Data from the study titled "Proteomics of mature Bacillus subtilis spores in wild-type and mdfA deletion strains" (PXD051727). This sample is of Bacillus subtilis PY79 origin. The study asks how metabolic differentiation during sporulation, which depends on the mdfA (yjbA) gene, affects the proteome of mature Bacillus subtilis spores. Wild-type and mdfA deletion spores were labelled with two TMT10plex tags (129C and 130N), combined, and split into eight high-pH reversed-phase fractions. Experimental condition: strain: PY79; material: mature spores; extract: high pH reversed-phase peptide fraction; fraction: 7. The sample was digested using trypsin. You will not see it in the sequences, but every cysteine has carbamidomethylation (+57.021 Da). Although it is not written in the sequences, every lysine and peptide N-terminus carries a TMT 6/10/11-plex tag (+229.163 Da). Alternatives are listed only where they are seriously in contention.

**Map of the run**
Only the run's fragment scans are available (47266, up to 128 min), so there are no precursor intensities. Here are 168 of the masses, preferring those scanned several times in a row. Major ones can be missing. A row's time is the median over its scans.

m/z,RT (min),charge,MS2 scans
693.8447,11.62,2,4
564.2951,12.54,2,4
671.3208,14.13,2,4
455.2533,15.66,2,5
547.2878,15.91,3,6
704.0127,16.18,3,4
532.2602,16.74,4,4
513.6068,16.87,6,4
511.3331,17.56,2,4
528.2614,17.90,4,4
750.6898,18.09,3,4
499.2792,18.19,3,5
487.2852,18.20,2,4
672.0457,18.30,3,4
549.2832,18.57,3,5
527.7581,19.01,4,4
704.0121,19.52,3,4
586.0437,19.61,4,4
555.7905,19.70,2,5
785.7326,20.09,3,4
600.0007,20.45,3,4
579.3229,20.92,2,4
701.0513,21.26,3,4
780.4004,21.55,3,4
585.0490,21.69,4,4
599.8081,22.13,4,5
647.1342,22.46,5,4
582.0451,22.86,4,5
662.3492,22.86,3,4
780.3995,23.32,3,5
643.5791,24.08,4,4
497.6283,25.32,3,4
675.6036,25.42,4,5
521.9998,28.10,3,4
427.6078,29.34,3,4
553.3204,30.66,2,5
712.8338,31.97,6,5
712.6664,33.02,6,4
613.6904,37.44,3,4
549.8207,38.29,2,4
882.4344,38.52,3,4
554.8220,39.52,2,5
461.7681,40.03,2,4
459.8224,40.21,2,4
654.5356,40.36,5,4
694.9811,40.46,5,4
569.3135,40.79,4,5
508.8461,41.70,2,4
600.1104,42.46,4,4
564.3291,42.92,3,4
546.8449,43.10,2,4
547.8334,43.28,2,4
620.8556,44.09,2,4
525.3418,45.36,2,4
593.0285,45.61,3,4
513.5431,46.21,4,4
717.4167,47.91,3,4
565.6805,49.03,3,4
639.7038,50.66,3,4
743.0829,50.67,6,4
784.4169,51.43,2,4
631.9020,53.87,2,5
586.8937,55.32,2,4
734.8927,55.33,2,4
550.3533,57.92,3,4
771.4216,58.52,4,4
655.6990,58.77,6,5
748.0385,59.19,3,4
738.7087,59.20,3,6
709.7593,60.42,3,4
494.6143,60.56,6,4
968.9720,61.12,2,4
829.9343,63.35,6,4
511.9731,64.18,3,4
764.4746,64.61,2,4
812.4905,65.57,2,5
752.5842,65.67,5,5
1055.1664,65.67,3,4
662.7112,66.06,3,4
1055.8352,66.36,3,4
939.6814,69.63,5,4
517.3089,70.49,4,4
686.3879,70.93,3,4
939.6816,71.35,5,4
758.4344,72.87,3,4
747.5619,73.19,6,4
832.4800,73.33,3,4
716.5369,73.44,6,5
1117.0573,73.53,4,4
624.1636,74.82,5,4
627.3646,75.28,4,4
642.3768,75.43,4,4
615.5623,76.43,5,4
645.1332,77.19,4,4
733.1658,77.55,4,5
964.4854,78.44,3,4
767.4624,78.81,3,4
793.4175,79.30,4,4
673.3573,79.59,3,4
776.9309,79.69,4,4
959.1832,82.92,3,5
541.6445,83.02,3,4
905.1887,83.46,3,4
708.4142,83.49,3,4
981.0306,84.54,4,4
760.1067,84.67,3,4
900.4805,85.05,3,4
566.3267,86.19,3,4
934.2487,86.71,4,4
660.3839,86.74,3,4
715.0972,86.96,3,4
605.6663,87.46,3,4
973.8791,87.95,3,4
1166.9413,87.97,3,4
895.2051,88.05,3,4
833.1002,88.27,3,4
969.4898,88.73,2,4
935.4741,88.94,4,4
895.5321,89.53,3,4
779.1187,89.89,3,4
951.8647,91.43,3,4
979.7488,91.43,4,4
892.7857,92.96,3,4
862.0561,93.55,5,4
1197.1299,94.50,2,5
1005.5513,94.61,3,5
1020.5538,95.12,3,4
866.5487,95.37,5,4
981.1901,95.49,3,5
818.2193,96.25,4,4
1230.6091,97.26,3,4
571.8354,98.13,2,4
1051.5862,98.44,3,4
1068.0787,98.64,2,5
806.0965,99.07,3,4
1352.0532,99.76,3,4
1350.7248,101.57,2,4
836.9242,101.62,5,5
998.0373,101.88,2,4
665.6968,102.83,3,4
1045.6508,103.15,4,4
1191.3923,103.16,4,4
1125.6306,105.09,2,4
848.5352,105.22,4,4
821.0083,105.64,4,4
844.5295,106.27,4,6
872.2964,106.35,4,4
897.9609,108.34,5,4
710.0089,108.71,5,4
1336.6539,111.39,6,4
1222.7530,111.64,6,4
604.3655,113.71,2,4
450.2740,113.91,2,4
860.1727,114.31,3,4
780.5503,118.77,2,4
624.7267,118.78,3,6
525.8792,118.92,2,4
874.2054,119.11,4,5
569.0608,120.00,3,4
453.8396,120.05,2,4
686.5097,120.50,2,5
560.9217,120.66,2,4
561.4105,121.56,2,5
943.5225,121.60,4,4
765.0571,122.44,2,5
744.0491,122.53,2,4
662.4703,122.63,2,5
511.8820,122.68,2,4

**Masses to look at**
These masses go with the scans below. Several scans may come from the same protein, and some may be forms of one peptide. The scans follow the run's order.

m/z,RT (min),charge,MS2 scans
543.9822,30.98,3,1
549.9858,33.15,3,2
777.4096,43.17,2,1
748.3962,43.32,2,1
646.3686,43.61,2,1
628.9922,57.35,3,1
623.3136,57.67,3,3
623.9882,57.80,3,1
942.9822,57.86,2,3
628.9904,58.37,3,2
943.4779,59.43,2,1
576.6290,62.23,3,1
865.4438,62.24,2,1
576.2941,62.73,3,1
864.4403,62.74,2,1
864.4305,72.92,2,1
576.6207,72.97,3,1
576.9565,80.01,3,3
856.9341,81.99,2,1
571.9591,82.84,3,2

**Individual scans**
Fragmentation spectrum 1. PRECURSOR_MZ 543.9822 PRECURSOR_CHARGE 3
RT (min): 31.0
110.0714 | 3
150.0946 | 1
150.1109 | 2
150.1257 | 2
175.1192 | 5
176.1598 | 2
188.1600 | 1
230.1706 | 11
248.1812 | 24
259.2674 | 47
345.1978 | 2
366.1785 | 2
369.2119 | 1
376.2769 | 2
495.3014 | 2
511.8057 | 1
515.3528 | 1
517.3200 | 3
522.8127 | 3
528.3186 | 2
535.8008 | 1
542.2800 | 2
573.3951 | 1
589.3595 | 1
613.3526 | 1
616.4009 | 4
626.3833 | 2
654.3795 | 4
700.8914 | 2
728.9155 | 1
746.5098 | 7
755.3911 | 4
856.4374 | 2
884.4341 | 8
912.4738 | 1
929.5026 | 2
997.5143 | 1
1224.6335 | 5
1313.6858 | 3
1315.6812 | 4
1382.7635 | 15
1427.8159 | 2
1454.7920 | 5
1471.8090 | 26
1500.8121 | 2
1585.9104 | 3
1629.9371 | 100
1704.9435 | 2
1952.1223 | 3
Peak identities:
m/z 175.1192: y1
m/z 230.1706: intact tag
m/z 495.3014: y7²⁺
m/z 515.3528: y2-NH3
m/z 542.2800: b4
m/z 616.4009: y3-NH3
m/z 746.5098: y4
m/z 755.3911: b7
m/z 856.4374: a8
m/z 884.4341: b8
m/z 997.5143: b9
m/z 1629.9371: prec
Match: AN[Ammonia-loss]GSVGGEITKR
Match confidence: less likely
From: Small, acid-soluble spore protein A (sspA, P04831) (or a close relative), if the peptide is right

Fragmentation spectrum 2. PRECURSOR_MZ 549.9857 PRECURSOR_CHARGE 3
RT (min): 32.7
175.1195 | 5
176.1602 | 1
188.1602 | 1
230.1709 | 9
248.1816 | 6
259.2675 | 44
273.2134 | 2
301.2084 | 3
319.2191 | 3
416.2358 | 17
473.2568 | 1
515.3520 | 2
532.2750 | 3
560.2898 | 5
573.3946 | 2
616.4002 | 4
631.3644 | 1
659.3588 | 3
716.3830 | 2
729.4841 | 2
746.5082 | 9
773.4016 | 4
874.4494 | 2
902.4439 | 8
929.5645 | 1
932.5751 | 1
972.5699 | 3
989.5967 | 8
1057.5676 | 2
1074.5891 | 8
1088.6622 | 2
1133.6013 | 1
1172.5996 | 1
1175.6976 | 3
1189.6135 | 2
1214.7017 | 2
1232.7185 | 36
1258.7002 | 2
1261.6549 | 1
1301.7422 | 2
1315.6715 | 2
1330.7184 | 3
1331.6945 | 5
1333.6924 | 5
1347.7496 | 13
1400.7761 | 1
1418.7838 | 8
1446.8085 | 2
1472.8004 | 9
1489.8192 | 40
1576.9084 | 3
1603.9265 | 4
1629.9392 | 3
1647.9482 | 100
Peak identities:
m/z 175.1195: y1
m/z 230.1709: intact tag
m/z 273.2134: a1
m/z 301.2084: b1
m/z 416.2358: b2
m/z 473.2568: b3
m/z 515.3520: y2-NH3
m/z 560.2898: b4
m/z 616.4002: y3-NH3
m/z 631.3644: a5
m/z 659.3588: b5
m/z 716.3830: b6
m/z 729.4841: y4-NH3
m/z 746.5082: y4
m/z 773.4016: b7
m/z 874.4494: a8
m/z 902.4439: b8
m/z 932.5751: y6
m/z 972.5699: y7-NH3
m/z 989.5967: y7
m/z 1088.6622: y8
m/z 1175.6976: y9
m/z 1214.7017: y10-H2O
m/z 1232.7185: y10
m/z 1330.7184: y11-NH3
m/z 1347.7496: y11
m/z 1647.9482: prec
Match: AN[Deamidated]GSVGGEITKR
Match confidence: almost certain
From: Small, acid-soluble spore protein A (sspA, P04831) (or a close relative)

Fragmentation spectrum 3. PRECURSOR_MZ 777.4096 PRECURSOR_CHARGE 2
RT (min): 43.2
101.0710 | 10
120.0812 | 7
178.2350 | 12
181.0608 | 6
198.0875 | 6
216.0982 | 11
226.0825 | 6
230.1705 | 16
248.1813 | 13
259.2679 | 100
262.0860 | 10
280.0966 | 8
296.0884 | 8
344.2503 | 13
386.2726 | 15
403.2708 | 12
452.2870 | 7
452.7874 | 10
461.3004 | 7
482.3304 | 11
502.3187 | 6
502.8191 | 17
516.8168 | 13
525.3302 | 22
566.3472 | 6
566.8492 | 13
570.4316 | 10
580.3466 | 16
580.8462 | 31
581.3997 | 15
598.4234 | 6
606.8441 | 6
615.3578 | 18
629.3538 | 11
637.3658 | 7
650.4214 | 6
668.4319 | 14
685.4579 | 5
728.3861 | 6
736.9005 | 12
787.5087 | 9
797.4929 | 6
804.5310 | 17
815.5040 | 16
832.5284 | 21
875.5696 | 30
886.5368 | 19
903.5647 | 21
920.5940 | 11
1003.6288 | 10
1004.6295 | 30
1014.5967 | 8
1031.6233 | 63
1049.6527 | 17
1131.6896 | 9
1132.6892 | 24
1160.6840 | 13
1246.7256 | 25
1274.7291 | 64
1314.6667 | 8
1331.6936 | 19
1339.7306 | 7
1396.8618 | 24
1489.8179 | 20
Peak identities:
m/z 101.0710: immonium Q
m/z 120.0812: immonium F
m/z 216.0982: y3-CH4SO
m/z 230.1705: intact tag
m/z 262.0860: y3-H2O
m/z 280.0966: y3
m/z 386.2726: b1
m/z 452.2870: b6²⁺
m/z 482.3304: b2-NH3
m/z 570.4316: a3
m/z 580.8462: b8²⁺
m/z 581.3997: b3-NH3
m/z 598.4234: b3
m/z 629.3538: b9-NH3²⁺
m/z 668.4319: b4-NH3
m/z 685.4579: b4
m/z 804.5310: a5
m/z 815.5040: b5-NH3
m/z 832.5284: b5
m/z 875.5696: a6
m/z 886.5368: b6-NH3
m/z 903.5647: b6
m/z 1014.5967: b7-H2O
m/z 1160.6840: b8
Match: RLVSFAEQNM[Oxidation]GG
Match confidence: highly likely
From: Small, acid-soluble spore protein A (sspA, P04831) (or a close relative)

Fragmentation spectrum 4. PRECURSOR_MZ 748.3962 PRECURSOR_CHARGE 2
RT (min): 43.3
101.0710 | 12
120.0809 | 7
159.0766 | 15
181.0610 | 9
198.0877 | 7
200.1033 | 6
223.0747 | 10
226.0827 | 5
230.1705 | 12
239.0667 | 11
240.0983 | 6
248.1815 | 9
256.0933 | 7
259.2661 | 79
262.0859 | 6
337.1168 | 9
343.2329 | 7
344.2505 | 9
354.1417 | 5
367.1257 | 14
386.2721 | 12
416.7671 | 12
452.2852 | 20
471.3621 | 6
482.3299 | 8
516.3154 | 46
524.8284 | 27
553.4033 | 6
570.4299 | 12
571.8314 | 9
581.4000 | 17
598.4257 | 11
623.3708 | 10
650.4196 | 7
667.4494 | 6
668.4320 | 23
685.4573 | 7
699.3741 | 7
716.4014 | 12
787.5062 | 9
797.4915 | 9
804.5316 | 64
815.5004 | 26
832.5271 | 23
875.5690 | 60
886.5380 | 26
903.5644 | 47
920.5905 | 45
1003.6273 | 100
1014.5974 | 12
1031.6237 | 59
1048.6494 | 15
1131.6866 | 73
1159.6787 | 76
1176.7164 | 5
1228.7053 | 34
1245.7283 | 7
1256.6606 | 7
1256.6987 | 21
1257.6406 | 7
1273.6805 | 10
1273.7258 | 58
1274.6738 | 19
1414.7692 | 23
Peak identities:
m/z 101.0710: immonium Q
m/z 120.0809: immonium F
m/z 159.0766: y2-CH4SO
m/z 200.1033: internal AQ
m/z 223.0747: y2
m/z 230.1705: intact tag
m/z 262.0859: internal NM[Oxidation]
m/z 337.1168: y3
m/z 386.2721: b1
m/z 416.7671: b5²⁺
m/z 452.2852: b6²⁺
m/z 471.3621: a2
m/z 482.3299: b2-NH3
m/z 516.3154: b7²⁺
m/z 570.4299: a3
m/z 571.8314: b8-NH3²⁺
m/z 581.4000: b3-NH3
m/z 598.4257: b3
m/z 667.4494: b4-H2O
m/z 668.4320: b4-NH3
m/z 685.4573: b4
m/z 716.4014: prec-CH4SO²⁺
m/z 804.5316: a5
m/z 815.5004: b5-NH3
m/z 832.5271: b5
m/z 875.5690: a6
m/z 886.5380: b6-NH3
m/z 903.5644: b6
m/z 1003.6273: a7
m/z 1014.5974: b7-NH3
m/z 1031.6237: b7
m/z 1131.6866: a8
m/z 1159.6787: b8
m/z 1245.7283: a9
m/z 1256.6987: b9-NH3
m/z 1273.7258: b9
Match: RLVSFAQQNM[Oxidation]G
Match confidence: almost certain
From: Small, acid-soluble spore protein A (sspA, P04831)

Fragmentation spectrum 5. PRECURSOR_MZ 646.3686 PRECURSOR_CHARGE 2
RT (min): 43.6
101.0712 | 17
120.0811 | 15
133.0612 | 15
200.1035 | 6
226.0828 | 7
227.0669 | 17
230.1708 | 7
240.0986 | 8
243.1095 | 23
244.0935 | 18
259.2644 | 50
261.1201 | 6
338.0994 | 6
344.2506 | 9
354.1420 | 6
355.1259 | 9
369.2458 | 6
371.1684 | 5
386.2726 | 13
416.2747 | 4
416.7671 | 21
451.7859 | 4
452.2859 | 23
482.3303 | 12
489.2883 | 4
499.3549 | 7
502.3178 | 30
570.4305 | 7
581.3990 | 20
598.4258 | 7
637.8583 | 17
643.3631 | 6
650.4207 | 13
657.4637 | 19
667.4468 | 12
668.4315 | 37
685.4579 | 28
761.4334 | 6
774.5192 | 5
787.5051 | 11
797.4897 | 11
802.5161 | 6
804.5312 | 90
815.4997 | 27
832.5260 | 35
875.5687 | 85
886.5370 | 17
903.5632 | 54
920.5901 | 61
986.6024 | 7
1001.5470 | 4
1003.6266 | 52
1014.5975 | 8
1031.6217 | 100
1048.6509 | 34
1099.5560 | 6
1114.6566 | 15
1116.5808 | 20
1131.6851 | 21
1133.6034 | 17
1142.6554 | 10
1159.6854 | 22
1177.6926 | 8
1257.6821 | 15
Against scan 4, the neutral mass is about 204.06 Da lighter. Recurring here: that scan's b3, b4, b5, b5²⁺, b6, b6²⁺, b7 and b8. Shifted by that mass: that scan's y3 to 133.0612 (y1 here).
Peak identities:
m/z 101.0712: immonium Q
m/z 120.0811: immonium F
m/z 133.0612: y1
m/z 200.1035: internal AQ
m/z 230.1708: intact tag
m/z 243.1095: y2-H2O
m/z 244.0935: y2-NH3
m/z 261.1201: y2
m/z 371.1684: y3-H2O
m/z 386.2726: b1
m/z 416.7671: b5²⁺
m/z 452.2859: b6²⁺
m/z 482.3303: b2-NH3
m/z 499.3549: b2
m/z 570.4305: a3
m/z 581.3990: b3-NH3
m/z 598.4258: b3
m/z 637.8583: prec-NH3²⁺
m/z 657.4637: a4
m/z 667.4468: b4-H2O
m/z 668.4315: b4-NH3
m/z 685.4579: b4
m/z 804.5312: a5
m/z 815.4997: b5-NH3
m/z 832.5260: b5
m/z 875.5687: a6
m/z 886.5370: b6-NH3
m/z 903.5632: b6
m/z 1003.6266: a7
m/z 1014.5975: b7-NH3
m/z 1031.6217: b7
m/z 1131.6851: a8
m/z 1142.6554: b8-NH3
m/z 1159.6854: b8
Match: RLVSFAQQN
Match confidence: almost certain
From: Small, acid-soluble spore protein A (sspA, P04831) (or a close relative)

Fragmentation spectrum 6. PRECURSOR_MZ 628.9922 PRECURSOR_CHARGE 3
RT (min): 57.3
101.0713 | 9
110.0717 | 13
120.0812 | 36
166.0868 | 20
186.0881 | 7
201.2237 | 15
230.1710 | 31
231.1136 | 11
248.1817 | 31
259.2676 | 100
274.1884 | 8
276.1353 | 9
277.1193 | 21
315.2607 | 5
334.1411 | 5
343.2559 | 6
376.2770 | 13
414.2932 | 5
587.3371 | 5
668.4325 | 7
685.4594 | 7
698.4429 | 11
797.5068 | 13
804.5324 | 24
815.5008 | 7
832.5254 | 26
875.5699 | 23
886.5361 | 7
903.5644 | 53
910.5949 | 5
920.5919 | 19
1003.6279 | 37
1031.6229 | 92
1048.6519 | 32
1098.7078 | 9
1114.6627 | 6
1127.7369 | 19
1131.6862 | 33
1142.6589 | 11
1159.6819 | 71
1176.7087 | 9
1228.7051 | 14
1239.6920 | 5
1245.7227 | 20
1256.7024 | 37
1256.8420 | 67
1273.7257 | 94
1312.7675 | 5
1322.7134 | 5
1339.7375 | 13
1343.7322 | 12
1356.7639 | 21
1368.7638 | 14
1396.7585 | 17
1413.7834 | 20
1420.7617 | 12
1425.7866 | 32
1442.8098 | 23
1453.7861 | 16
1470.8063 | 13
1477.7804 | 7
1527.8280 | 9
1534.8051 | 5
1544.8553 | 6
Compared with scan 4, this peptide measures about 389.18 Da heavier. Shared peaks include scan 4's b4, b5, b6, b7, b8 and b9.
Peak identities:
m/z 101.0713: immonium Q
m/z 120.0812: immonium F
m/z 166.0868: y1
m/z 230.1710: intact tag
m/z 276.1353: y2-H2O
m/z 277.1193: y2-NH3
m/z 334.1411: y3-NH3
m/z 668.4325: b4-NH3
m/z 685.4594: b4
m/z 804.5324: a5
m/z 815.5008: b5-NH3
m/z 832.5254: b5
m/z 875.5699: a6
m/z 886.5361: b6-NH3
m/z 903.5644: b6
m/z 1003.6279: a7
m/z 1031.6229: b7
m/z 1131.6862: a8
m/z 1142.6589: b8-NH3
m/z 1159.6819: b8
m/z 1245.7227: a9
m/z 1256.7024: b9-NH3
m/z 1273.7257: b9
m/z 1356.7639: b10-CH4SO
m/z 1413.7834: b11-CH4SO
m/z 1420.7617: b10
m/z 1470.8063: b12-CH4SO
m/z 1477.7804: b11
m/z 1527.8280: b13-CH4SO
m/z 1534.8051: b12
Match: RLVSFAQQNM[Oxidation]GGGQF
Match confidence: almost certain
From: Small, acid-soluble spore protein A (sspA, P04831)

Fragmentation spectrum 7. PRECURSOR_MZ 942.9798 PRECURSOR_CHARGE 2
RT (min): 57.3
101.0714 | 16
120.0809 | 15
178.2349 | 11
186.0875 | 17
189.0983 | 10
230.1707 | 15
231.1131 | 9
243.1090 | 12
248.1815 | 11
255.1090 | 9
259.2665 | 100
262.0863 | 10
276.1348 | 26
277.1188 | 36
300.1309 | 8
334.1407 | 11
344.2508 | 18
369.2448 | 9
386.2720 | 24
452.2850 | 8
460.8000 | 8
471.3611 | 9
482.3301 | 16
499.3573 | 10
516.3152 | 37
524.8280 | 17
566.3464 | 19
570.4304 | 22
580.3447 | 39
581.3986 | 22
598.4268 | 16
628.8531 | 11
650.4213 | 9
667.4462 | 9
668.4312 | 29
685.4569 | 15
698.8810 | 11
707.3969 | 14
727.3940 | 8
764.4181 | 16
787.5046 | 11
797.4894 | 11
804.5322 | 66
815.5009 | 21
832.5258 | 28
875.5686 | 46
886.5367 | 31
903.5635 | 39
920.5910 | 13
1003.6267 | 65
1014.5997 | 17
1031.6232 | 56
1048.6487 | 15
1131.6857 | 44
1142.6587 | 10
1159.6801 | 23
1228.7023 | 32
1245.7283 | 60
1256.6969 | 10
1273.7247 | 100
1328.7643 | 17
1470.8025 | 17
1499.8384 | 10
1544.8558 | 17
The same neutral mass as scan 6, in a different charge state and at about the same time. Shared peaks include scan 6's b4, b5, b6, b7, b8 and b9.
Peak identities:
m/z 101.0714: immonium Q
m/z 120.0809: immonium F
m/z 186.0875: internal GQ
m/z 230.1707: intact tag
m/z 243.1090: internal QN
m/z 262.0863: internal NM[Oxidation]
m/z 276.1348: y2-H2O
m/z 277.1188: y2-NH3
m/z 300.1309: internal GGGQ
m/z 334.1407: y3-NH3
m/z 386.2720: b1
m/z 471.3611: a2
m/z 482.3301: b2-NH3
m/z 499.3573: b2
m/z 516.3152: b7²⁺
m/z 570.4304: a3
m/z 580.3447: b8²⁺
m/z 581.3986: b3-NH3
m/z 598.4268: b3
m/z 628.8531: b9-NH3²⁺
m/z 667.4462: b4-H2O
m/z 668.4312: b4-NH3
m/z 685.4569: b4
m/z 804.5322: a5
m/z 815.5009: b5-NH3
m/z 832.5258: b5
m/z 875.5686: a6
m/z 886.5367: b6-NH3
m/z 903.5635: b6
m/z 1003.6267: a7
m/z 1014.5997: b7-NH3
m/z 1031.6232: b7
m/z 1131.6857: a8
m/z 1142.6587: b8-NH3
m/z 1159.6801: b8
m/z 1245.7283: a9
m/z 1256.6969: b9-NH3
m/z 1273.7247: b9
m/z 1470.8025: b12-CH4SO
Match: RLVSFAQQNM[Oxidation]GGGQF
Match confidence: almost certain
From: Small, acid-soluble spore protein A (sspA, P04831)

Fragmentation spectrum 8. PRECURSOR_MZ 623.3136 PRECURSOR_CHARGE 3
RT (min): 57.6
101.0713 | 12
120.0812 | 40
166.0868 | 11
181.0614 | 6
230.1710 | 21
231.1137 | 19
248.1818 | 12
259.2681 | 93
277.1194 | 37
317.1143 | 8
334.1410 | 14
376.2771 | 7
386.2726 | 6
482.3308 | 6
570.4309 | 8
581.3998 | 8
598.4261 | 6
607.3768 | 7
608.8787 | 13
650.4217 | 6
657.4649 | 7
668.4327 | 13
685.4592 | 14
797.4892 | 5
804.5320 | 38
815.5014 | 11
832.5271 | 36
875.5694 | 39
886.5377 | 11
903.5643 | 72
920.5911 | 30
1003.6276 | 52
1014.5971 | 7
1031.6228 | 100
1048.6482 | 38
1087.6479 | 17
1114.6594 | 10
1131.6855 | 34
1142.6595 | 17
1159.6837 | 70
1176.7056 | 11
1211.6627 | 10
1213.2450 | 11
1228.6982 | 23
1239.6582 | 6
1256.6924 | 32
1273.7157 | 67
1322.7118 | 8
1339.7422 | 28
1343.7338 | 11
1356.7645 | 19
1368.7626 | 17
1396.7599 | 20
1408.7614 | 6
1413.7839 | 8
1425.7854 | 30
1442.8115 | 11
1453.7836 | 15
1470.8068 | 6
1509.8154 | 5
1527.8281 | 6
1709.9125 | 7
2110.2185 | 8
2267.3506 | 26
Peak identities:
m/z 101.0713: immonium Q
m/z 120.0812: immonium F
m/z 166.0868: y1
m/z 230.1710: intact tag
m/z 277.1194: y2
m/z 317.1143: y3-NH3
m/z 334.1410: y3
m/z 386.2726: b1
m/z 482.3308: b2-NH3
m/z 570.4309: a3
m/z 581.3998: b3-NH3
m/z 598.4261: b3
m/z 657.4649: a4
m/z 668.4327: b4-NH3
m/z 685.4592: b4
m/z 804.5320: a5
m/z 815.5014: b5-NH3
m/z 832.5271: b5
m/z 875.5694: a6
m/z 886.5377: b6-NH3
m/z 903.5643: b6
m/z 1003.6276: a7
m/z 1014.5971: b7-NH3
m/z 1031.6228: b7
m/z 1131.6855: a8
m/z 1142.6595: b8-NH3
m/z 1159.6837: b8
m/z 1256.6924: b9-NH3
m/z 1273.7157: b9
m/z 1356.7645: b10-CH4SO
m/z 1413.7839: b11-CH4SO
m/z 1470.8068: b12-CH4SO
m/z 1527.8281: b13-CH4SO
Match: RLVSFAQQNM[Oxidation]GGGQ[Ammonia-loss]F
Match confidence: less likely
Runners-up: RLVSFAQQN[Ammonia-loss]M[Oxidation]GGGQF (less likely); RLVSFAQQ[Ammonia-loss]NM[Oxidation]GGGQF (less likely)
The peaks do not settle the modification site.
From: Small, acid-soluble spore protein A (sspA, P04831), if the peptide is right

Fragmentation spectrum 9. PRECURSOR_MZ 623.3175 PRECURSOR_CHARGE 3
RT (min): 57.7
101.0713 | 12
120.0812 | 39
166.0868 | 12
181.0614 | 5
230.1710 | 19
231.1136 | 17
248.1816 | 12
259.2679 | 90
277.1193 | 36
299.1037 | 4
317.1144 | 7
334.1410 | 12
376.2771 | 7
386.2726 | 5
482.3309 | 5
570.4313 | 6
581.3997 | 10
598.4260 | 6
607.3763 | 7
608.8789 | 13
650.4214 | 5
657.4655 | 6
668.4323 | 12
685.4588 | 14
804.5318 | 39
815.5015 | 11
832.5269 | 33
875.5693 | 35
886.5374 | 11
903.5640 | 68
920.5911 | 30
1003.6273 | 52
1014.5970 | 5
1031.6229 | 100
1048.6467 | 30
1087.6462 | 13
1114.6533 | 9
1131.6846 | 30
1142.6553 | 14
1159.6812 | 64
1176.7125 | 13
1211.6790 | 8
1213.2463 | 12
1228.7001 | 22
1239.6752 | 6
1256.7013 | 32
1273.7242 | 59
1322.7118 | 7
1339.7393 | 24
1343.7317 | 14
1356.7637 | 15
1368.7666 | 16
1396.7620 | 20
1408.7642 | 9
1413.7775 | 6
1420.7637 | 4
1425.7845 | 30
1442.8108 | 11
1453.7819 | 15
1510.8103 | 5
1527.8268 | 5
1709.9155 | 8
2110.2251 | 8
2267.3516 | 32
Against scan 7, the neutral mass is about 17.01 Da lighter. Shared peaks include that scan's b1, b3, b4, b5, b6, b7, b8 and b9.
Peak identities:
m/z 101.0713: immonium Q
m/z 120.0812: immonium F
m/z 166.0868: y1
m/z 230.1710: intact tag
m/z 277.1193: y2
m/z 317.1144: y3-NH3
m/z 334.1410: y3
m/z 386.2726: b1
m/z 482.3309: b2-NH3
m/z 570.4313: a3
m/z 581.3997: b3-NH3
m/z 598.4260: b3
m/z 657.4655: a4
m/z 668.4323: b4-NH3
m/z 685.4588: b4
m/z 804.5318: a5
m/z 815.5015: b5-NH3
m/z 832.5269: b5
m/z 875.5693: a6
m/z 886.5374: b6-NH3
m/z 903.5640: b6
m/z 1003.6273: a7
m/z 1014.5970: b7-NH3
m/z 1031.6229: b7
m/z 1131.6846: a8
m/z 1142.6553: b8-NH3
m/z 1159.6812: b8
m/z 1256.7013: b9-NH3
m/z 1273.7242: b9
m/z 1356.7637: b10-CH4SO
m/z 1413.7775: b11-CH4SO
m/z 1420.7637: b10
m/z 1527.8268: b13-CH4SO
Match: RLVSFAQQNM[Oxidation]GGGQ[Ammonia-loss]F
Match confidence: about even
Runners-up: RLVSFAQQN[Ammonia-loss]M[Oxidation]GGGQF (less likely)
The peaks do not settle the modification site.
From: Small, acid-soluble spore protein A (sspA, P04831), if the peptide is right

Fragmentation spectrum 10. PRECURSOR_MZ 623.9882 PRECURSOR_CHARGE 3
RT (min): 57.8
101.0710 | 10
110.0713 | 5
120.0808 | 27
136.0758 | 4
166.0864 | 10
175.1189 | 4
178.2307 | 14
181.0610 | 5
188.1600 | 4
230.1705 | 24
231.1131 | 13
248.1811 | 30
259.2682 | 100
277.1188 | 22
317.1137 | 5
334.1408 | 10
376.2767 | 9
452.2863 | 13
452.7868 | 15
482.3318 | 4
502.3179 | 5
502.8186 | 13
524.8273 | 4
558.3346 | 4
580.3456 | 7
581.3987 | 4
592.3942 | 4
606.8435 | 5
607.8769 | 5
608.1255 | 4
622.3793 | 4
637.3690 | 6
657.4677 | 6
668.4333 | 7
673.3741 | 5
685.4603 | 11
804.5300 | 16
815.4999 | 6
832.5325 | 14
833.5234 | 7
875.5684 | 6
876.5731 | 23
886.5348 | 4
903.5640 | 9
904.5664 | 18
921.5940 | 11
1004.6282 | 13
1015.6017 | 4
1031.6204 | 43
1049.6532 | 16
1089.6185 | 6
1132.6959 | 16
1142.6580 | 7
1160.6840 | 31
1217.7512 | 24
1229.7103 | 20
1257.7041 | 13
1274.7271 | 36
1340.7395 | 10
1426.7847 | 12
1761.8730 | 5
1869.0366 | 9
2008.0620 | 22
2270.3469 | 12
Compared with scan 3, this peptide measures about 316.14 Da heavier. Recurring here: that scan's b4, b5, b6, b6²⁺ and b8.
Peak identities:
m/z 101.0710: immonium Q
m/z 120.0808: immonium F
m/z 166.0864: y1
m/z 230.1705: intact tag
m/z 277.1188: y2-NH3
m/z 334.1408: y3-NH3
m/z 452.2863: b6²⁺
m/z 482.3318: b2-NH3
m/z 581.3987: b3-NH3
m/z 657.4677: a4
m/z 668.4333: b4-NH3
m/z 685.4603: b4
m/z 804.5300: a5
m/z 815.4999: b5-NH3
m/z 832.5325: b5
m/z 875.5684: a6
m/z 886.5348: b6-NH3
m/z 903.5640: b6
m/z 1015.6017: b7-NH3
m/z 1142.6580: b8-H2O
m/z 1160.6840: b8
m/z 1257.7041: b9-NH3
m/z 1274.7271: b9
Match: RLVSFAEQNMGGGQF
Match confidence: about even
Runners-up: RLVSFAQQNMGGGQF at M+1 (less likely)
The evidence is split between these peptides.
From: Small, acid-soluble spore protein A (sspA, P04831) (or a close relative), if the peptide is right

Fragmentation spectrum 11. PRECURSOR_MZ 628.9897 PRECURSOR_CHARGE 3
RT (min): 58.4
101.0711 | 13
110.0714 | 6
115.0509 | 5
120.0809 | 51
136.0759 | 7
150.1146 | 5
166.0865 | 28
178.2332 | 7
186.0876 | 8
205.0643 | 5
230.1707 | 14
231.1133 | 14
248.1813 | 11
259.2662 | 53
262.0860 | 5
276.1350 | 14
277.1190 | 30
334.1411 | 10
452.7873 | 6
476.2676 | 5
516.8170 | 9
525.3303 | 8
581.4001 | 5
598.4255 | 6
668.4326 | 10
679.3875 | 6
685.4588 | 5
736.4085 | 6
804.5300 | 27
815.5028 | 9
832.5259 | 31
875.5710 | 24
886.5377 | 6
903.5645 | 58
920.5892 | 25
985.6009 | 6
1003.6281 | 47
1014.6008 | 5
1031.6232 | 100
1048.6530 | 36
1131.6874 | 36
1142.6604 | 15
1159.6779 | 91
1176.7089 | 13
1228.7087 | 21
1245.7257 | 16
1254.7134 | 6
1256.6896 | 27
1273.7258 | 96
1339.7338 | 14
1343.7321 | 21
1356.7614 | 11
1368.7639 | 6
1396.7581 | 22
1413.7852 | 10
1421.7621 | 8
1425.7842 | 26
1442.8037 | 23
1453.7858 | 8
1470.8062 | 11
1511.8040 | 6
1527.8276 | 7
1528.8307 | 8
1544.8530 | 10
Same neutral mass as scan 7, in a different charge state. The peaks in common include that scan's b3, b4, b5, b6, b7, b8 and b9.
Peak identities:
m/z 101.0711: immonium Q
m/z 115.0509: internal GG
m/z 120.0809: immonium F
m/z 166.0865: y1
m/z 186.0876: internal GQ
m/z 205.0643: internal M[Oxidation]G
m/z 230.1707: intact tag
m/z 262.0860: internal NM[Oxidation]
m/z 276.1350: y2-H2O
m/z 277.1190: y2-NH3
m/z 334.1411: y3-NH3
m/z 581.4001: b3-NH3
m/z 598.4255: b3
m/z 668.4326: b4-NH3
m/z 685.4588: b4
m/z 804.5300: a5
m/z 815.5028: b5-NH3
m/z 832.5259: b5
m/z 875.5710: a6
m/z 886.5377: b6-NH3
m/z 903.5645: b6
m/z 1003.6281: a7
m/z 1014.6008: b7-NH3
m/z 1031.6232: b7
m/z 1131.6874: a8
m/z 1142.6604: b8-NH3
m/z 1159.6779: b8
m/z 1245.7257: a9
m/z 1256.6896: b9-NH3
m/z 1273.7258: b9
m/z 1356.7614: b10-CH4SO
m/z 1413.7852: b11-CH4SO
m/z 1470.8062: b12-CH4SO
m/z 1527.8276: b13-CH4SO
m/z 1528.8307: b13-CH4SO iso1
Match: RLVSFAQQNM[Oxidation]GGGQF
Match confidence: almost certain
From: Small, acid-soluble spore protein A (sspA, P04831)

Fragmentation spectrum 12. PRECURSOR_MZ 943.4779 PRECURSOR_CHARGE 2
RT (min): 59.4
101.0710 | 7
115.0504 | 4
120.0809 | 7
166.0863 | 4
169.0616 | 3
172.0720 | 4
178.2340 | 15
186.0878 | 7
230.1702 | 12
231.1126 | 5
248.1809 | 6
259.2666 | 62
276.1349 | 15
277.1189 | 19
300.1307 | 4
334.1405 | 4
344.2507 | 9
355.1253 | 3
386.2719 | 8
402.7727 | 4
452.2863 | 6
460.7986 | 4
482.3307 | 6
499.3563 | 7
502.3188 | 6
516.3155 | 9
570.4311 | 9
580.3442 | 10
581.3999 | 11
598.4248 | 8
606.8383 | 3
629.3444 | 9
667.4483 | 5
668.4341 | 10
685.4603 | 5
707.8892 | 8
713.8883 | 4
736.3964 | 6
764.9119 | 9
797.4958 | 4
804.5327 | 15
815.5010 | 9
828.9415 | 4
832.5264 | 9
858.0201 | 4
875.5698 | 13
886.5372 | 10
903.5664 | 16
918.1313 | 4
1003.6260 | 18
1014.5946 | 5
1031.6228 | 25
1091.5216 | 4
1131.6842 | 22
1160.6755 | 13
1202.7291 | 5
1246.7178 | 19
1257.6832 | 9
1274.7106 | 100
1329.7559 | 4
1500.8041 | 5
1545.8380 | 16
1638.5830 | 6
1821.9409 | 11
Against scan 3, this peptide measures about 332.14 Da heavier. The peaks in common include scan 3's b1, b3, b4, b5, b6 and b8.
Peak identities:
m/z 101.0710: immonium Q
m/z 115.0504: internal GG
m/z 120.0809: immonium F
m/z 166.0863: y1
m/z 172.0720: internal GGG
m/z 186.0878: internal GQ
m/z 230.1702: intact tag
m/z 276.1349: y2-H2O
m/z 277.1189: y2-NH3
m/z 300.1307: internal GGGQ
m/z 334.1405: y3-NH3
m/z 386.2719: b1
m/z 482.3307: b2-NH3
m/z 499.3563: b2
m/z 570.4311: a3
m/z 581.3999: b3-NH3
m/z 598.4248: b3
m/z 629.3444: b9-NH3²⁺
m/z 667.4483: b4-H2O
m/z 668.4341: b4-NH3
m/z 685.4603: b4
m/z 804.5327: a5
m/z 815.5010: b5-NH3
m/z 832.5264: b5
m/z 875.5698: a6
m/z 886.5372: b6-NH3
m/z 903.5664: b6
m/z 1014.5946: b7-H2O
m/z 1160.6755: b8
m/z 1246.7178: a9
m/z 1257.6832: b9-NH3
m/z 1274.7106: b9
Match: RLVSFAEQNM[Oxidation]GGGQF
Match confidence: more likely than not
Runners-up: RLVSFAQENM[Oxidation]GGGQF (less likely); RLVSFAQQNM[Oxidation]GGGQF at M+1 (less likely)
From: Small, acid-soluble spore protein A (sspA, P04831) (or a close relative), if the peptide is right

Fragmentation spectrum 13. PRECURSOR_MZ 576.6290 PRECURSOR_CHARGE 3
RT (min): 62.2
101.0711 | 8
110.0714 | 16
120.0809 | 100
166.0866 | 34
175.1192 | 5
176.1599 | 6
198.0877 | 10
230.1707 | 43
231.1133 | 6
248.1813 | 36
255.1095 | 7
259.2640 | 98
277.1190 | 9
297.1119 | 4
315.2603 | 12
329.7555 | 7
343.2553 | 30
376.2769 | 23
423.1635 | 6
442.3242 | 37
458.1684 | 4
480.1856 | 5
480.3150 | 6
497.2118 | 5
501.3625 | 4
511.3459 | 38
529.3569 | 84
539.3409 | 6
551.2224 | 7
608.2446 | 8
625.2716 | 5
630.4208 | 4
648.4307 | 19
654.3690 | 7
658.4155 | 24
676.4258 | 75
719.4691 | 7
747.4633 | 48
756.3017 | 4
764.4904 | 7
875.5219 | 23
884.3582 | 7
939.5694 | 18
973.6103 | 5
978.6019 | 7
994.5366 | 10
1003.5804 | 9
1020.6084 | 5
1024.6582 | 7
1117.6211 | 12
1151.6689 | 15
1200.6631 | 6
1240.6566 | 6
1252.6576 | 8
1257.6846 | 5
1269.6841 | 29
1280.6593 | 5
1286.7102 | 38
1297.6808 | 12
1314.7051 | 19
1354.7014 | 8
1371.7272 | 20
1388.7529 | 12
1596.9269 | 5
Peak identities:
m/z 101.0711: immonium Q
m/z 120.0809: immonium F
m/z 166.0866: y1
m/z 230.1707: intact tag
m/z 277.1190: y2-NH3
m/z 315.2603: a1
m/z 343.2553: b1
m/z 442.3242: b2
m/z 501.3625: a3
m/z 511.3459: b3-H2O
m/z 529.3569: b3
m/z 648.4307: a4
m/z 658.4155: b4-H2O
m/z 676.4258: b4
m/z 719.4691: a5
m/z 747.4633: b5
m/z 875.5219: b6
m/z 1003.5804: b7
Match: LVSFAQQQMGGGQF at M+1
Match confidence: highly likely
Runners-up: LVSFAQQQMGGGQ[Deamidated]F (less likely)
The extra dalton could be deamidation or an isotope peak.
From: a variant or close relative of Small, acid-soluble spore protein A (sspA, P04831)

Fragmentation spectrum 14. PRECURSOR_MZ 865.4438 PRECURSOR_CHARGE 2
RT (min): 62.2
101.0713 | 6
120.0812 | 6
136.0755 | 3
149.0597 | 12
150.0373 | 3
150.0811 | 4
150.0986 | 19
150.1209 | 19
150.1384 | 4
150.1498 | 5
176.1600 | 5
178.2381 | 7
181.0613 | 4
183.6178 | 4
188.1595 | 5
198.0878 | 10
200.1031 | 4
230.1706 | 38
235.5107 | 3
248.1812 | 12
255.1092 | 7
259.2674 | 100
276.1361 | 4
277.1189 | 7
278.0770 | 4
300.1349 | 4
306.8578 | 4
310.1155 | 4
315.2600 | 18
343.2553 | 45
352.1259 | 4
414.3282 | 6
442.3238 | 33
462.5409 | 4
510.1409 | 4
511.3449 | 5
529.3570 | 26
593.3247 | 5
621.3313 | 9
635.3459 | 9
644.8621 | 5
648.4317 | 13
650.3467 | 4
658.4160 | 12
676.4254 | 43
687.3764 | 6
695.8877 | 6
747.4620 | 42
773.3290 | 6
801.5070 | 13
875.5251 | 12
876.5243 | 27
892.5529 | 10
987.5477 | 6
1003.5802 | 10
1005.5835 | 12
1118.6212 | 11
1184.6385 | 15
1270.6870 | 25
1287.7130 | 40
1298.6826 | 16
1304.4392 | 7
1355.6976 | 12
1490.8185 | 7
Peak identities:
m/z 101.0713: immonium Q
m/z 120.0812: immonium F
m/z 230.1706: intact tag
m/z 276.1361: y2-H2O
m/z 277.1189: y2-NH3
m/z 315.2600: a1
m/z 343.2553: b1
m/z 414.3282: a2
m/z 442.3238: b2
m/z 511.3449: b3-H2O
m/z 529.3570: b3
m/z 648.4317: a4
m/z 658.4160: b4-H2O
m/z 676.4254: b4
m/z 747.4620: b5
m/z 875.5251: b6
m/z 876.5243: b6 iso1
m/z 1003.5802: b7
Match: LVSFAQQQMGGGQF at M+3
Match confidence: highly likely
From: a variant or close relative of Small, acid-soluble spore protein A (sspA, P04831)

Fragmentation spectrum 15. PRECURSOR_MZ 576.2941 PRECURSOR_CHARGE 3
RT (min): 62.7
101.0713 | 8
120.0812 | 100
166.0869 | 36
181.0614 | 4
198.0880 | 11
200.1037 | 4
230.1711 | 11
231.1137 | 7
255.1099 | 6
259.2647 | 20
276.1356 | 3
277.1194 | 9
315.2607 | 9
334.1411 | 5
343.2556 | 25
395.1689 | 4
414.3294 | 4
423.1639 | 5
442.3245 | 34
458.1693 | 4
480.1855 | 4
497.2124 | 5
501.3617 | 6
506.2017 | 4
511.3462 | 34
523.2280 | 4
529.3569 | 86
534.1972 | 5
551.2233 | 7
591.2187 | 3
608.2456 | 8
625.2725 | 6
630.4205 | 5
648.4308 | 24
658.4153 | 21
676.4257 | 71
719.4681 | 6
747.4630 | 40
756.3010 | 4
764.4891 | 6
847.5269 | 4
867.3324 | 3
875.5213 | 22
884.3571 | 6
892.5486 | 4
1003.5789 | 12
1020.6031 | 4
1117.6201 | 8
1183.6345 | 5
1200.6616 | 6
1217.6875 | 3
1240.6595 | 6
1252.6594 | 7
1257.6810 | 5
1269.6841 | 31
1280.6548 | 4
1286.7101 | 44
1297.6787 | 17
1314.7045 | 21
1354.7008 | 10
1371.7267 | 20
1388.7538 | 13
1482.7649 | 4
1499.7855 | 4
Peak identities:
m/z 101.0713: immonium Q
m/z 120.0812: immonium F
m/z 166.0869: y1
m/z 200.1037: internal AQ
m/z 230.1711: intact tag
m/z 276.1356: y2-H2O
m/z 277.1194: y2-NH3
m/z 315.2607: a1
m/z 334.1411: y3-NH3
m/z 343.2556: b1
m/z 414.3294: a2
m/z 442.3245: b2
m/z 501.3617: a3
m/z 511.3462: b3-H2O
m/z 529.3569: b3
m/z 648.4308: a4
m/z 658.4153: b4-H2O
m/z 676.4257: b4
m/z 719.4681: a5
m/z 747.4630: b5
m/z 847.5269: a6
m/z 875.5213: b6
m/z 1003.5789: b7
Match: LVSFAQQQMGGGQF
Match confidence: highly likely
From: a variant or close relative of Small, acid-soluble spore protein A (sspA, P04831)

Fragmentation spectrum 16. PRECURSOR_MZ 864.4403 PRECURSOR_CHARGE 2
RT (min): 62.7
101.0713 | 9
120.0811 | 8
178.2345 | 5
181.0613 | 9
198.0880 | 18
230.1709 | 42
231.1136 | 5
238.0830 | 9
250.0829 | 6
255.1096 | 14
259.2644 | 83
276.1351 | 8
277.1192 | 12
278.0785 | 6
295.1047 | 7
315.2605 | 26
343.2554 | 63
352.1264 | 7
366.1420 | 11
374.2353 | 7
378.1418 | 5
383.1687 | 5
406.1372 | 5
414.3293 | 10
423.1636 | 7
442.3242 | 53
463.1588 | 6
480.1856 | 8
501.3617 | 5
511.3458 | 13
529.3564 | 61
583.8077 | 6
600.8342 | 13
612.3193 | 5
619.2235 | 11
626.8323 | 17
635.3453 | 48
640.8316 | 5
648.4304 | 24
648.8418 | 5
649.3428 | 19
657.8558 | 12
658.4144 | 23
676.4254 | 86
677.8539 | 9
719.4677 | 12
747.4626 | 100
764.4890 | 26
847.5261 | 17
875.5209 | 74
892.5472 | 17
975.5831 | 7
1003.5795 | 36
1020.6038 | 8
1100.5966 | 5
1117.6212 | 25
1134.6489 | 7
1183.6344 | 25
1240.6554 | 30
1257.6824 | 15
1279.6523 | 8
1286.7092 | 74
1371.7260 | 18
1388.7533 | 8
Peak identities:
m/z 101.0713: immonium Q
m/z 120.0811: immonium F
m/z 230.1709: intact tag
m/z 276.1351: y2-H2O
m/z 277.1192: y2-NH3
m/z 315.2605: a1
m/z 343.2554: b1
m/z 414.3293: a2
m/z 442.3242: b2
m/z 501.3617: a3
m/z 511.3458: b3-H2O
m/z 529.3564: b3
m/z 648.4304: a4
m/z 658.4144: b4-H2O
m/z 676.4254: b4
m/z 719.4677: a5
m/z 747.4626: b5
m/z 847.5261: a6
m/z 875.5209: b6
m/z 975.5831: a7
m/z 1003.5795: b7
Match: LVSFAQQQMGGGQF at M+1
Match confidence: more likely than not
From: a variant or close relative of Small, acid-soluble spore protein A (sspA, P04831), if the peptide is right

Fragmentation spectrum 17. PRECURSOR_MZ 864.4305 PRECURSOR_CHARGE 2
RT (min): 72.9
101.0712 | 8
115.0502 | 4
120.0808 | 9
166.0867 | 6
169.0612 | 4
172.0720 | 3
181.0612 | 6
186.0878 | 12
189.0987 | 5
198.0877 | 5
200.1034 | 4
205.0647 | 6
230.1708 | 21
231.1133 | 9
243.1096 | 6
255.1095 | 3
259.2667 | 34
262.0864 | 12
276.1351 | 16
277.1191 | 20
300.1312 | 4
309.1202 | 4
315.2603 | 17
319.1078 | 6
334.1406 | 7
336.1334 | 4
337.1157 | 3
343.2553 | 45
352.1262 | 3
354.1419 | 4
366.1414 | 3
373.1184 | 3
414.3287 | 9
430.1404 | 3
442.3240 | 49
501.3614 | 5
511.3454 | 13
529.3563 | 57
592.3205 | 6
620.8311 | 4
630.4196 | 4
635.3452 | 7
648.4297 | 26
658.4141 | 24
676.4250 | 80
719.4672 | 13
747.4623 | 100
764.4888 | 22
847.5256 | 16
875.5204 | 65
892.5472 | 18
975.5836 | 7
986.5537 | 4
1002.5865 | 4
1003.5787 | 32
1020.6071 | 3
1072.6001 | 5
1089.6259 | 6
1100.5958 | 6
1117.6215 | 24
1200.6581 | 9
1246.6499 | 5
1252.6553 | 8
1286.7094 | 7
Peak identities:
m/z 101.0712: immonium Q
m/z 115.0502: internal GG
m/z 120.0808: immonium F
m/z 166.0867: y1
m/z 172.0720: internal GGG
m/z 186.0878: internal GQ
m/z 230.1708: intact tag
m/z 243.1096: internal GGQ
m/z 276.1351: y2-H2O
m/z 277.1191: y2-NH3
m/z 300.1312: internal GGGQ
m/z 315.2603: a1
m/z 334.1406: y3-NH3
m/z 343.2553: b1
m/z 414.3287: a2
m/z 442.3240: b2
m/z 501.3614: a3
m/z 511.3454: b3-H2O
m/z 529.3563: b3
m/z 648.4297: a4
m/z 658.4141: b4-H2O
m/z 676.4250: b4
m/z 719.4672: a5
m/z 747.4623: b5
m/z 986.5537: b7-H2O
Match: LVSFAEQQMGGGQF
Match confidence: highly likely
From: a variant or close relative of Small, acid-soluble spore protein A (sspA, P04831)

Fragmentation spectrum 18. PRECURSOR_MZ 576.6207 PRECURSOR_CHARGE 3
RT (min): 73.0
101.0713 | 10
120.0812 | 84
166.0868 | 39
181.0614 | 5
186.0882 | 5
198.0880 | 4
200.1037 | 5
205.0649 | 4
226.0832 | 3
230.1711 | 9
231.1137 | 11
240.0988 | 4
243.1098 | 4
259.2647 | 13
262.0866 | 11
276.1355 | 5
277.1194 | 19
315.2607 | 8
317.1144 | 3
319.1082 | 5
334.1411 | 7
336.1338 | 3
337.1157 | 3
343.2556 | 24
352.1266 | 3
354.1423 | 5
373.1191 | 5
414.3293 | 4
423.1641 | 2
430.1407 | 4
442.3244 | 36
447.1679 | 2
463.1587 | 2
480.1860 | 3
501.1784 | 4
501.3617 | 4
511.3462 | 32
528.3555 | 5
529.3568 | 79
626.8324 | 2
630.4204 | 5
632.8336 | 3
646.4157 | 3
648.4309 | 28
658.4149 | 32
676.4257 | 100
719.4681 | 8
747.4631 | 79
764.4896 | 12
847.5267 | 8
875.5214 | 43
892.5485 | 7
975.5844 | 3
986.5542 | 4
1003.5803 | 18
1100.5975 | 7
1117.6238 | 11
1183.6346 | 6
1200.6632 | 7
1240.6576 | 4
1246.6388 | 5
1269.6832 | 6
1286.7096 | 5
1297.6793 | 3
Same neutral mass as scan 17, at another charge and at about the same time. The peaks in common include scan 17's b1, b2, b3, b4, b5 and y1.
Peak identities:
m/z 101.0713: immonium Q
m/z 120.0812: immonium F
m/z 166.0868: y1
m/z 186.0882: internal GQ
m/z 230.1711: intact tag
m/z 243.1098: internal GGQ
m/z 276.1355: y2-H2O
m/z 277.1194: y2-NH3
m/z 315.2607: a1
m/z 334.1411: y3-NH3
m/z 343.2556: b1
m/z 414.3293: a2
m/z 442.3244: b2
m/z 501.3617: a3
m/z 511.3462: b3-H2O
m/z 529.3568: b3
m/z 648.4309: a4
m/z 658.4149: b4-H2O
m/z 676.4257: b4
m/z 719.4681: a5
m/z 747.4631: b5
m/z 986.5542: b7-H2O
m/z 1246.6388: b9-NH3
Match: LVSFAEQQMGGGQF
Match confidence: highly likely
From: a variant or close relative of Small, acid-soluble spore protein A (sspA, P04831)

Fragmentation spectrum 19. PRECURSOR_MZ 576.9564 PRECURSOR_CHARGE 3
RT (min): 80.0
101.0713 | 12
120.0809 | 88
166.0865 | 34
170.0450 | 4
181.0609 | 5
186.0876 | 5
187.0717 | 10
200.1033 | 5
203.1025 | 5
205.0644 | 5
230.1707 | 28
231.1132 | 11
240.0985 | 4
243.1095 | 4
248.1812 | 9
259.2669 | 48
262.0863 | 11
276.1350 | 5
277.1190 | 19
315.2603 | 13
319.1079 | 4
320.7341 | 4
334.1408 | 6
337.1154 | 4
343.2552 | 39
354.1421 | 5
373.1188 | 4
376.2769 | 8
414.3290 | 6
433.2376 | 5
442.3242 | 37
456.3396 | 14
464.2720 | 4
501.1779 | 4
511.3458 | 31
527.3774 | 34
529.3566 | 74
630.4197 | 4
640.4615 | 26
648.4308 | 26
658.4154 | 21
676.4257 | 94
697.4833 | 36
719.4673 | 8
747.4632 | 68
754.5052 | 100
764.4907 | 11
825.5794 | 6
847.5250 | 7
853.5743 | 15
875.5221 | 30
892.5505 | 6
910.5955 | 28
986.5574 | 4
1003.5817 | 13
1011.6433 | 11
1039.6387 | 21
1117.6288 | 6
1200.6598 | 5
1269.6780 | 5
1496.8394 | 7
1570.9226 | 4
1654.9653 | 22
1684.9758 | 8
Compared with scan 7, this peptide measures about 156.10 Da lighter. Shifted by that mass: scan 7's b2 to 343.2552 (b1 here), b3 to 442.3242 (b2 here), b4 to 529.3566 (b3 here), b5 to 676.4257 (b4 here), b6 to 747.4632 (b5 here).
Peak identities:
m/z 101.0713: immonium Q
m/z 120.0809: immonium F
m/z 166.0865: y1
m/z 186.0876: internal GQ
m/z 200.1033: internal AQ
m/z 205.0644: internal M[Oxidation]G
m/z 230.1707: intact tag
m/z 243.1095: internal QN
m/z 262.0863: internal NM[Oxidation]
m/z 276.1350: y2-H2O
m/z 277.1190: y2-NH3
m/z 315.2603: a1
m/z 319.1079: internal NM[Oxidation]G
m/z 334.1408: y3-NH3
m/z 343.2552: b1
m/z 414.3290: a2
m/z 442.3242: b2
m/z 511.3458: b3-H2O
m/z 529.3566: b3
m/z 648.4308: a4
m/z 658.4154: b4-H2O
m/z 676.4257: b4
m/z 719.4673: a5
m/z 747.4632: b5
m/z 847.5250: a6
m/z 875.5221: b6
m/z 986.5574: b7-NH3
m/z 1003.5817: b7
m/z 1117.6288: b8
m/z 1200.6598: b9-CH4SO
Match: LVSFAQQNM[Oxidation]GGGQF
Match confidence: almost certain
From: Small, acid-soluble spore protein A (sspA, P04831)

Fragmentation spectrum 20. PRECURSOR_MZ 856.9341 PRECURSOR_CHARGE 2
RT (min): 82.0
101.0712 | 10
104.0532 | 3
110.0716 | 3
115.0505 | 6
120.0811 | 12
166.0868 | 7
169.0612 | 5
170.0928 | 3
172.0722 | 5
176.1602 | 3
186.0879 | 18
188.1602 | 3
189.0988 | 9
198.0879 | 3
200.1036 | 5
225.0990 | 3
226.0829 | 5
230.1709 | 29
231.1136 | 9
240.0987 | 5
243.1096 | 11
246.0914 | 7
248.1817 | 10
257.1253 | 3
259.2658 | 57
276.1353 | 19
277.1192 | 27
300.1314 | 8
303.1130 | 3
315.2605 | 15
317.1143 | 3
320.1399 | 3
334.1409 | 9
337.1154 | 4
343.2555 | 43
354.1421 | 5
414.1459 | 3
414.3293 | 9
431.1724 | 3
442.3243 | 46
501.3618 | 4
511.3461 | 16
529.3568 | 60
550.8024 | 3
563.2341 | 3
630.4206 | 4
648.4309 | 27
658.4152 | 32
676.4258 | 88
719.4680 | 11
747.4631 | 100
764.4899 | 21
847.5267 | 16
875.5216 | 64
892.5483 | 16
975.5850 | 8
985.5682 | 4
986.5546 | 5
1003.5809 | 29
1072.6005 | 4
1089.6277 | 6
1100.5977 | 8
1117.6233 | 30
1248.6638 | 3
Relative to scan 19, the neutral mass is about 15.99 Da lighter. The peaks in common include that scan's b2, b3, b4, b5, b6, b7, b8 and y1.
Peak identities:
m/z 101.0712: immonium Q
m/z 104.0532: immonium M
m/z 115.0505: internal GG
m/z 120.0811: immonium F
m/z 166.0868: y1
m/z 172.0722: internal GGG
m/z 186.0879: internal GQ
m/z 200.1036: internal AQ
m/z 230.1709: intact tag
m/z 243.1096: internal QN
m/z 246.0914: internal NM
m/z 257.1253: internal QQ
m/z 276.1353: y2-H2O
m/z 277.1192: y2-NH3
m/z 300.1314: internal GGGQ
m/z 303.1130: internal NMG
m/z 315.2605: a1
m/z 334.1409: y3-NH3
m/z 343.2555: b1
m/z 414.3293: a2
m/z 431.1724: internal QNMG
m/z 442.3243: b2
m/z 501.3618: a3
m/z 511.3461: b3-H2O
m/z 529.3568: b3
m/z 648.4309: a4
m/z 658.4152: b4-H2O
m/z 676.4258: b4
m/z 719.4680: a5
m/z 747.4631: b5
m/z 847.5267: a6
m/z 875.5216: b6
m/z 975.5850: a7
m/z 985.5682: b7-H2O
m/z 986.5546: b7-NH3
m/z 1003.5809: b7
m/z 1089.6277: a8
m/z 1100.5977: b8-NH3
m/z 1117.6233: b8
m/z 1248.6638: b9
Match: LVSFAQQNMGGGQF
Match confidence: almost certain
From: Small, acid-soluble spore protein A (sspA, P04831)

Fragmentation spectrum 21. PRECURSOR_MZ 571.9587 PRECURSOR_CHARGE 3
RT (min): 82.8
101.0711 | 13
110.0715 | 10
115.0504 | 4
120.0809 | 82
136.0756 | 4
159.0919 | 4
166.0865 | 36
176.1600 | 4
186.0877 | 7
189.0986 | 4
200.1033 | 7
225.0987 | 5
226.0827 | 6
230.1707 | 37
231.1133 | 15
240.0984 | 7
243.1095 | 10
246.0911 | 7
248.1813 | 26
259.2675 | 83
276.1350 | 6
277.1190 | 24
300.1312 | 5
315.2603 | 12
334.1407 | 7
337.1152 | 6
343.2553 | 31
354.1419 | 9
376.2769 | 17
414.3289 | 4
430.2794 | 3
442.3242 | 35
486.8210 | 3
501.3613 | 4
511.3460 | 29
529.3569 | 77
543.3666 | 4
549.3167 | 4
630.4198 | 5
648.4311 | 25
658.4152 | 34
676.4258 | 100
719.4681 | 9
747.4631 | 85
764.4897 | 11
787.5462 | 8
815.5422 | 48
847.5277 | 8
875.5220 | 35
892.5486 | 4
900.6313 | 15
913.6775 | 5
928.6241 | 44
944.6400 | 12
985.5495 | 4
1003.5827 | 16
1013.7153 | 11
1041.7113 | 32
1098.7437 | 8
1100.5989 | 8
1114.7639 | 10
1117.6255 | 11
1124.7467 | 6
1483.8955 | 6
Peak identities:
m/z 101.0711: immonium Q
m/z 115.0504: internal GG
m/z 120.0809: immonium F
m/z 166.0865: y1
m/z 186.0877: internal GQ
m/z 200.1033: internal AQ
m/z 230.1707: intact tag
m/z 243.1095: internal QN
m/z 246.0911: internal NM
m/z 276.1350: y2-H2O
m/z 277.1190: y2-NH3
m/z 300.1312: internal GGGQ
m/z 315.2603: a1
m/z 334.1407: y3-NH3
m/z 343.2553: b1
m/z 414.3289: a2
m/z 442.3242: b2
m/z 501.3613: a3
m/z 511.3460: b3-H2O
m/z 529.3569: b3
m/z 648.4311: a4
m/z 658.4152: b4-H2O
m/z 676.4258: b4
m/z 719.4681: a5
m/z 747.4631: b5
m/z 847.5277: a6
m/z 875.5220: b6
m/z 1003.5827: b7
m/z 1100.5989: b8-NH3
m/z 1117.6255: b8
Match: LVSFAQQNMGGGQF at M+1
Match confidence: highly likely
From: Small, acid-soluble spore protein A (sspA, P04831)

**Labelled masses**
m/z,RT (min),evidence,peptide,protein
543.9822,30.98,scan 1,AN[Ammonia-loss]GSVGGEITKR (only a guess),"sspA (or a close relative), if the peptide is right"
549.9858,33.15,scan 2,AN[Deamidated]GSVGGEITKR,sspA (or a close relative)
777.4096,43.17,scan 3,RLVSFAEQNM[Oxidation]GG,sspA (or a close relative)
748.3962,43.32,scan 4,RLVSFAQQNM[Oxidation]G,sspA
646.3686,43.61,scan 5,RLVSFAQQN,sspA (or a close relative)
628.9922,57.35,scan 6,RLVSFAQQNM[Oxidation]GGGQF,sspA
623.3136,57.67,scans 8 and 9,RLVSFAQQNM[Oxidation]GGGQ[Ammonia-loss]F (uncertain),"sspA, if the peptide is right"
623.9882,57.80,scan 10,RLVSFAEQNMGGGQF (uncertain),"sspA (or a close relative), if the peptide is right"
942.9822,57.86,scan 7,RLVSFAQQNM[Oxidation]GGGQF,sspA
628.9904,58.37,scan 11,RLVSFAQQNM[Oxidation]GGGQF,sspA
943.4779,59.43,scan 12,RLVSFAEQNM[Oxidation]GGGQF (uncertain),"sspA (or a close relative), if the peptide is right"
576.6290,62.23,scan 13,LVSFAQQQMGGGQF at M+1,a variant or close relative of sspA
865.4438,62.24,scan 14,LVSFAQQQMGGGQF at M+3,a variant or close relative of sspA
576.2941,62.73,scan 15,LVSFAQQQMGGGQF,a variant or close relative of sspA
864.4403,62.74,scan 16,LVSFAQQQMGGGQF at M+1 (uncertain),"a variant or close relative of sspA, if the peptide is right"
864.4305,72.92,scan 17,LVSFAEQQMGGGQF,a variant or close relative of sspA
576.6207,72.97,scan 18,LVSFAEQQMGGGQF,a variant or close relative of sspA
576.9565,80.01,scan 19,LVSFAQQNM[Oxidation]GGGQF,sspA
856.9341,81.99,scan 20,LVSFAQQNMGGGQF,sspA
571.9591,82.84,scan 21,LVSFAQQNMGGGQF at M+1,sspA

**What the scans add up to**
- Scans 2, 3, 4, 5, 6, 7, 11, 13, 14, 15, 17, 18, 19, 20 and 21: 8 peptides of Small, acid-soluble spore protein A (sspA, P04831) or of its close relatives. Scans 1, 8, 9, 10, 12 and 16 may belong here too.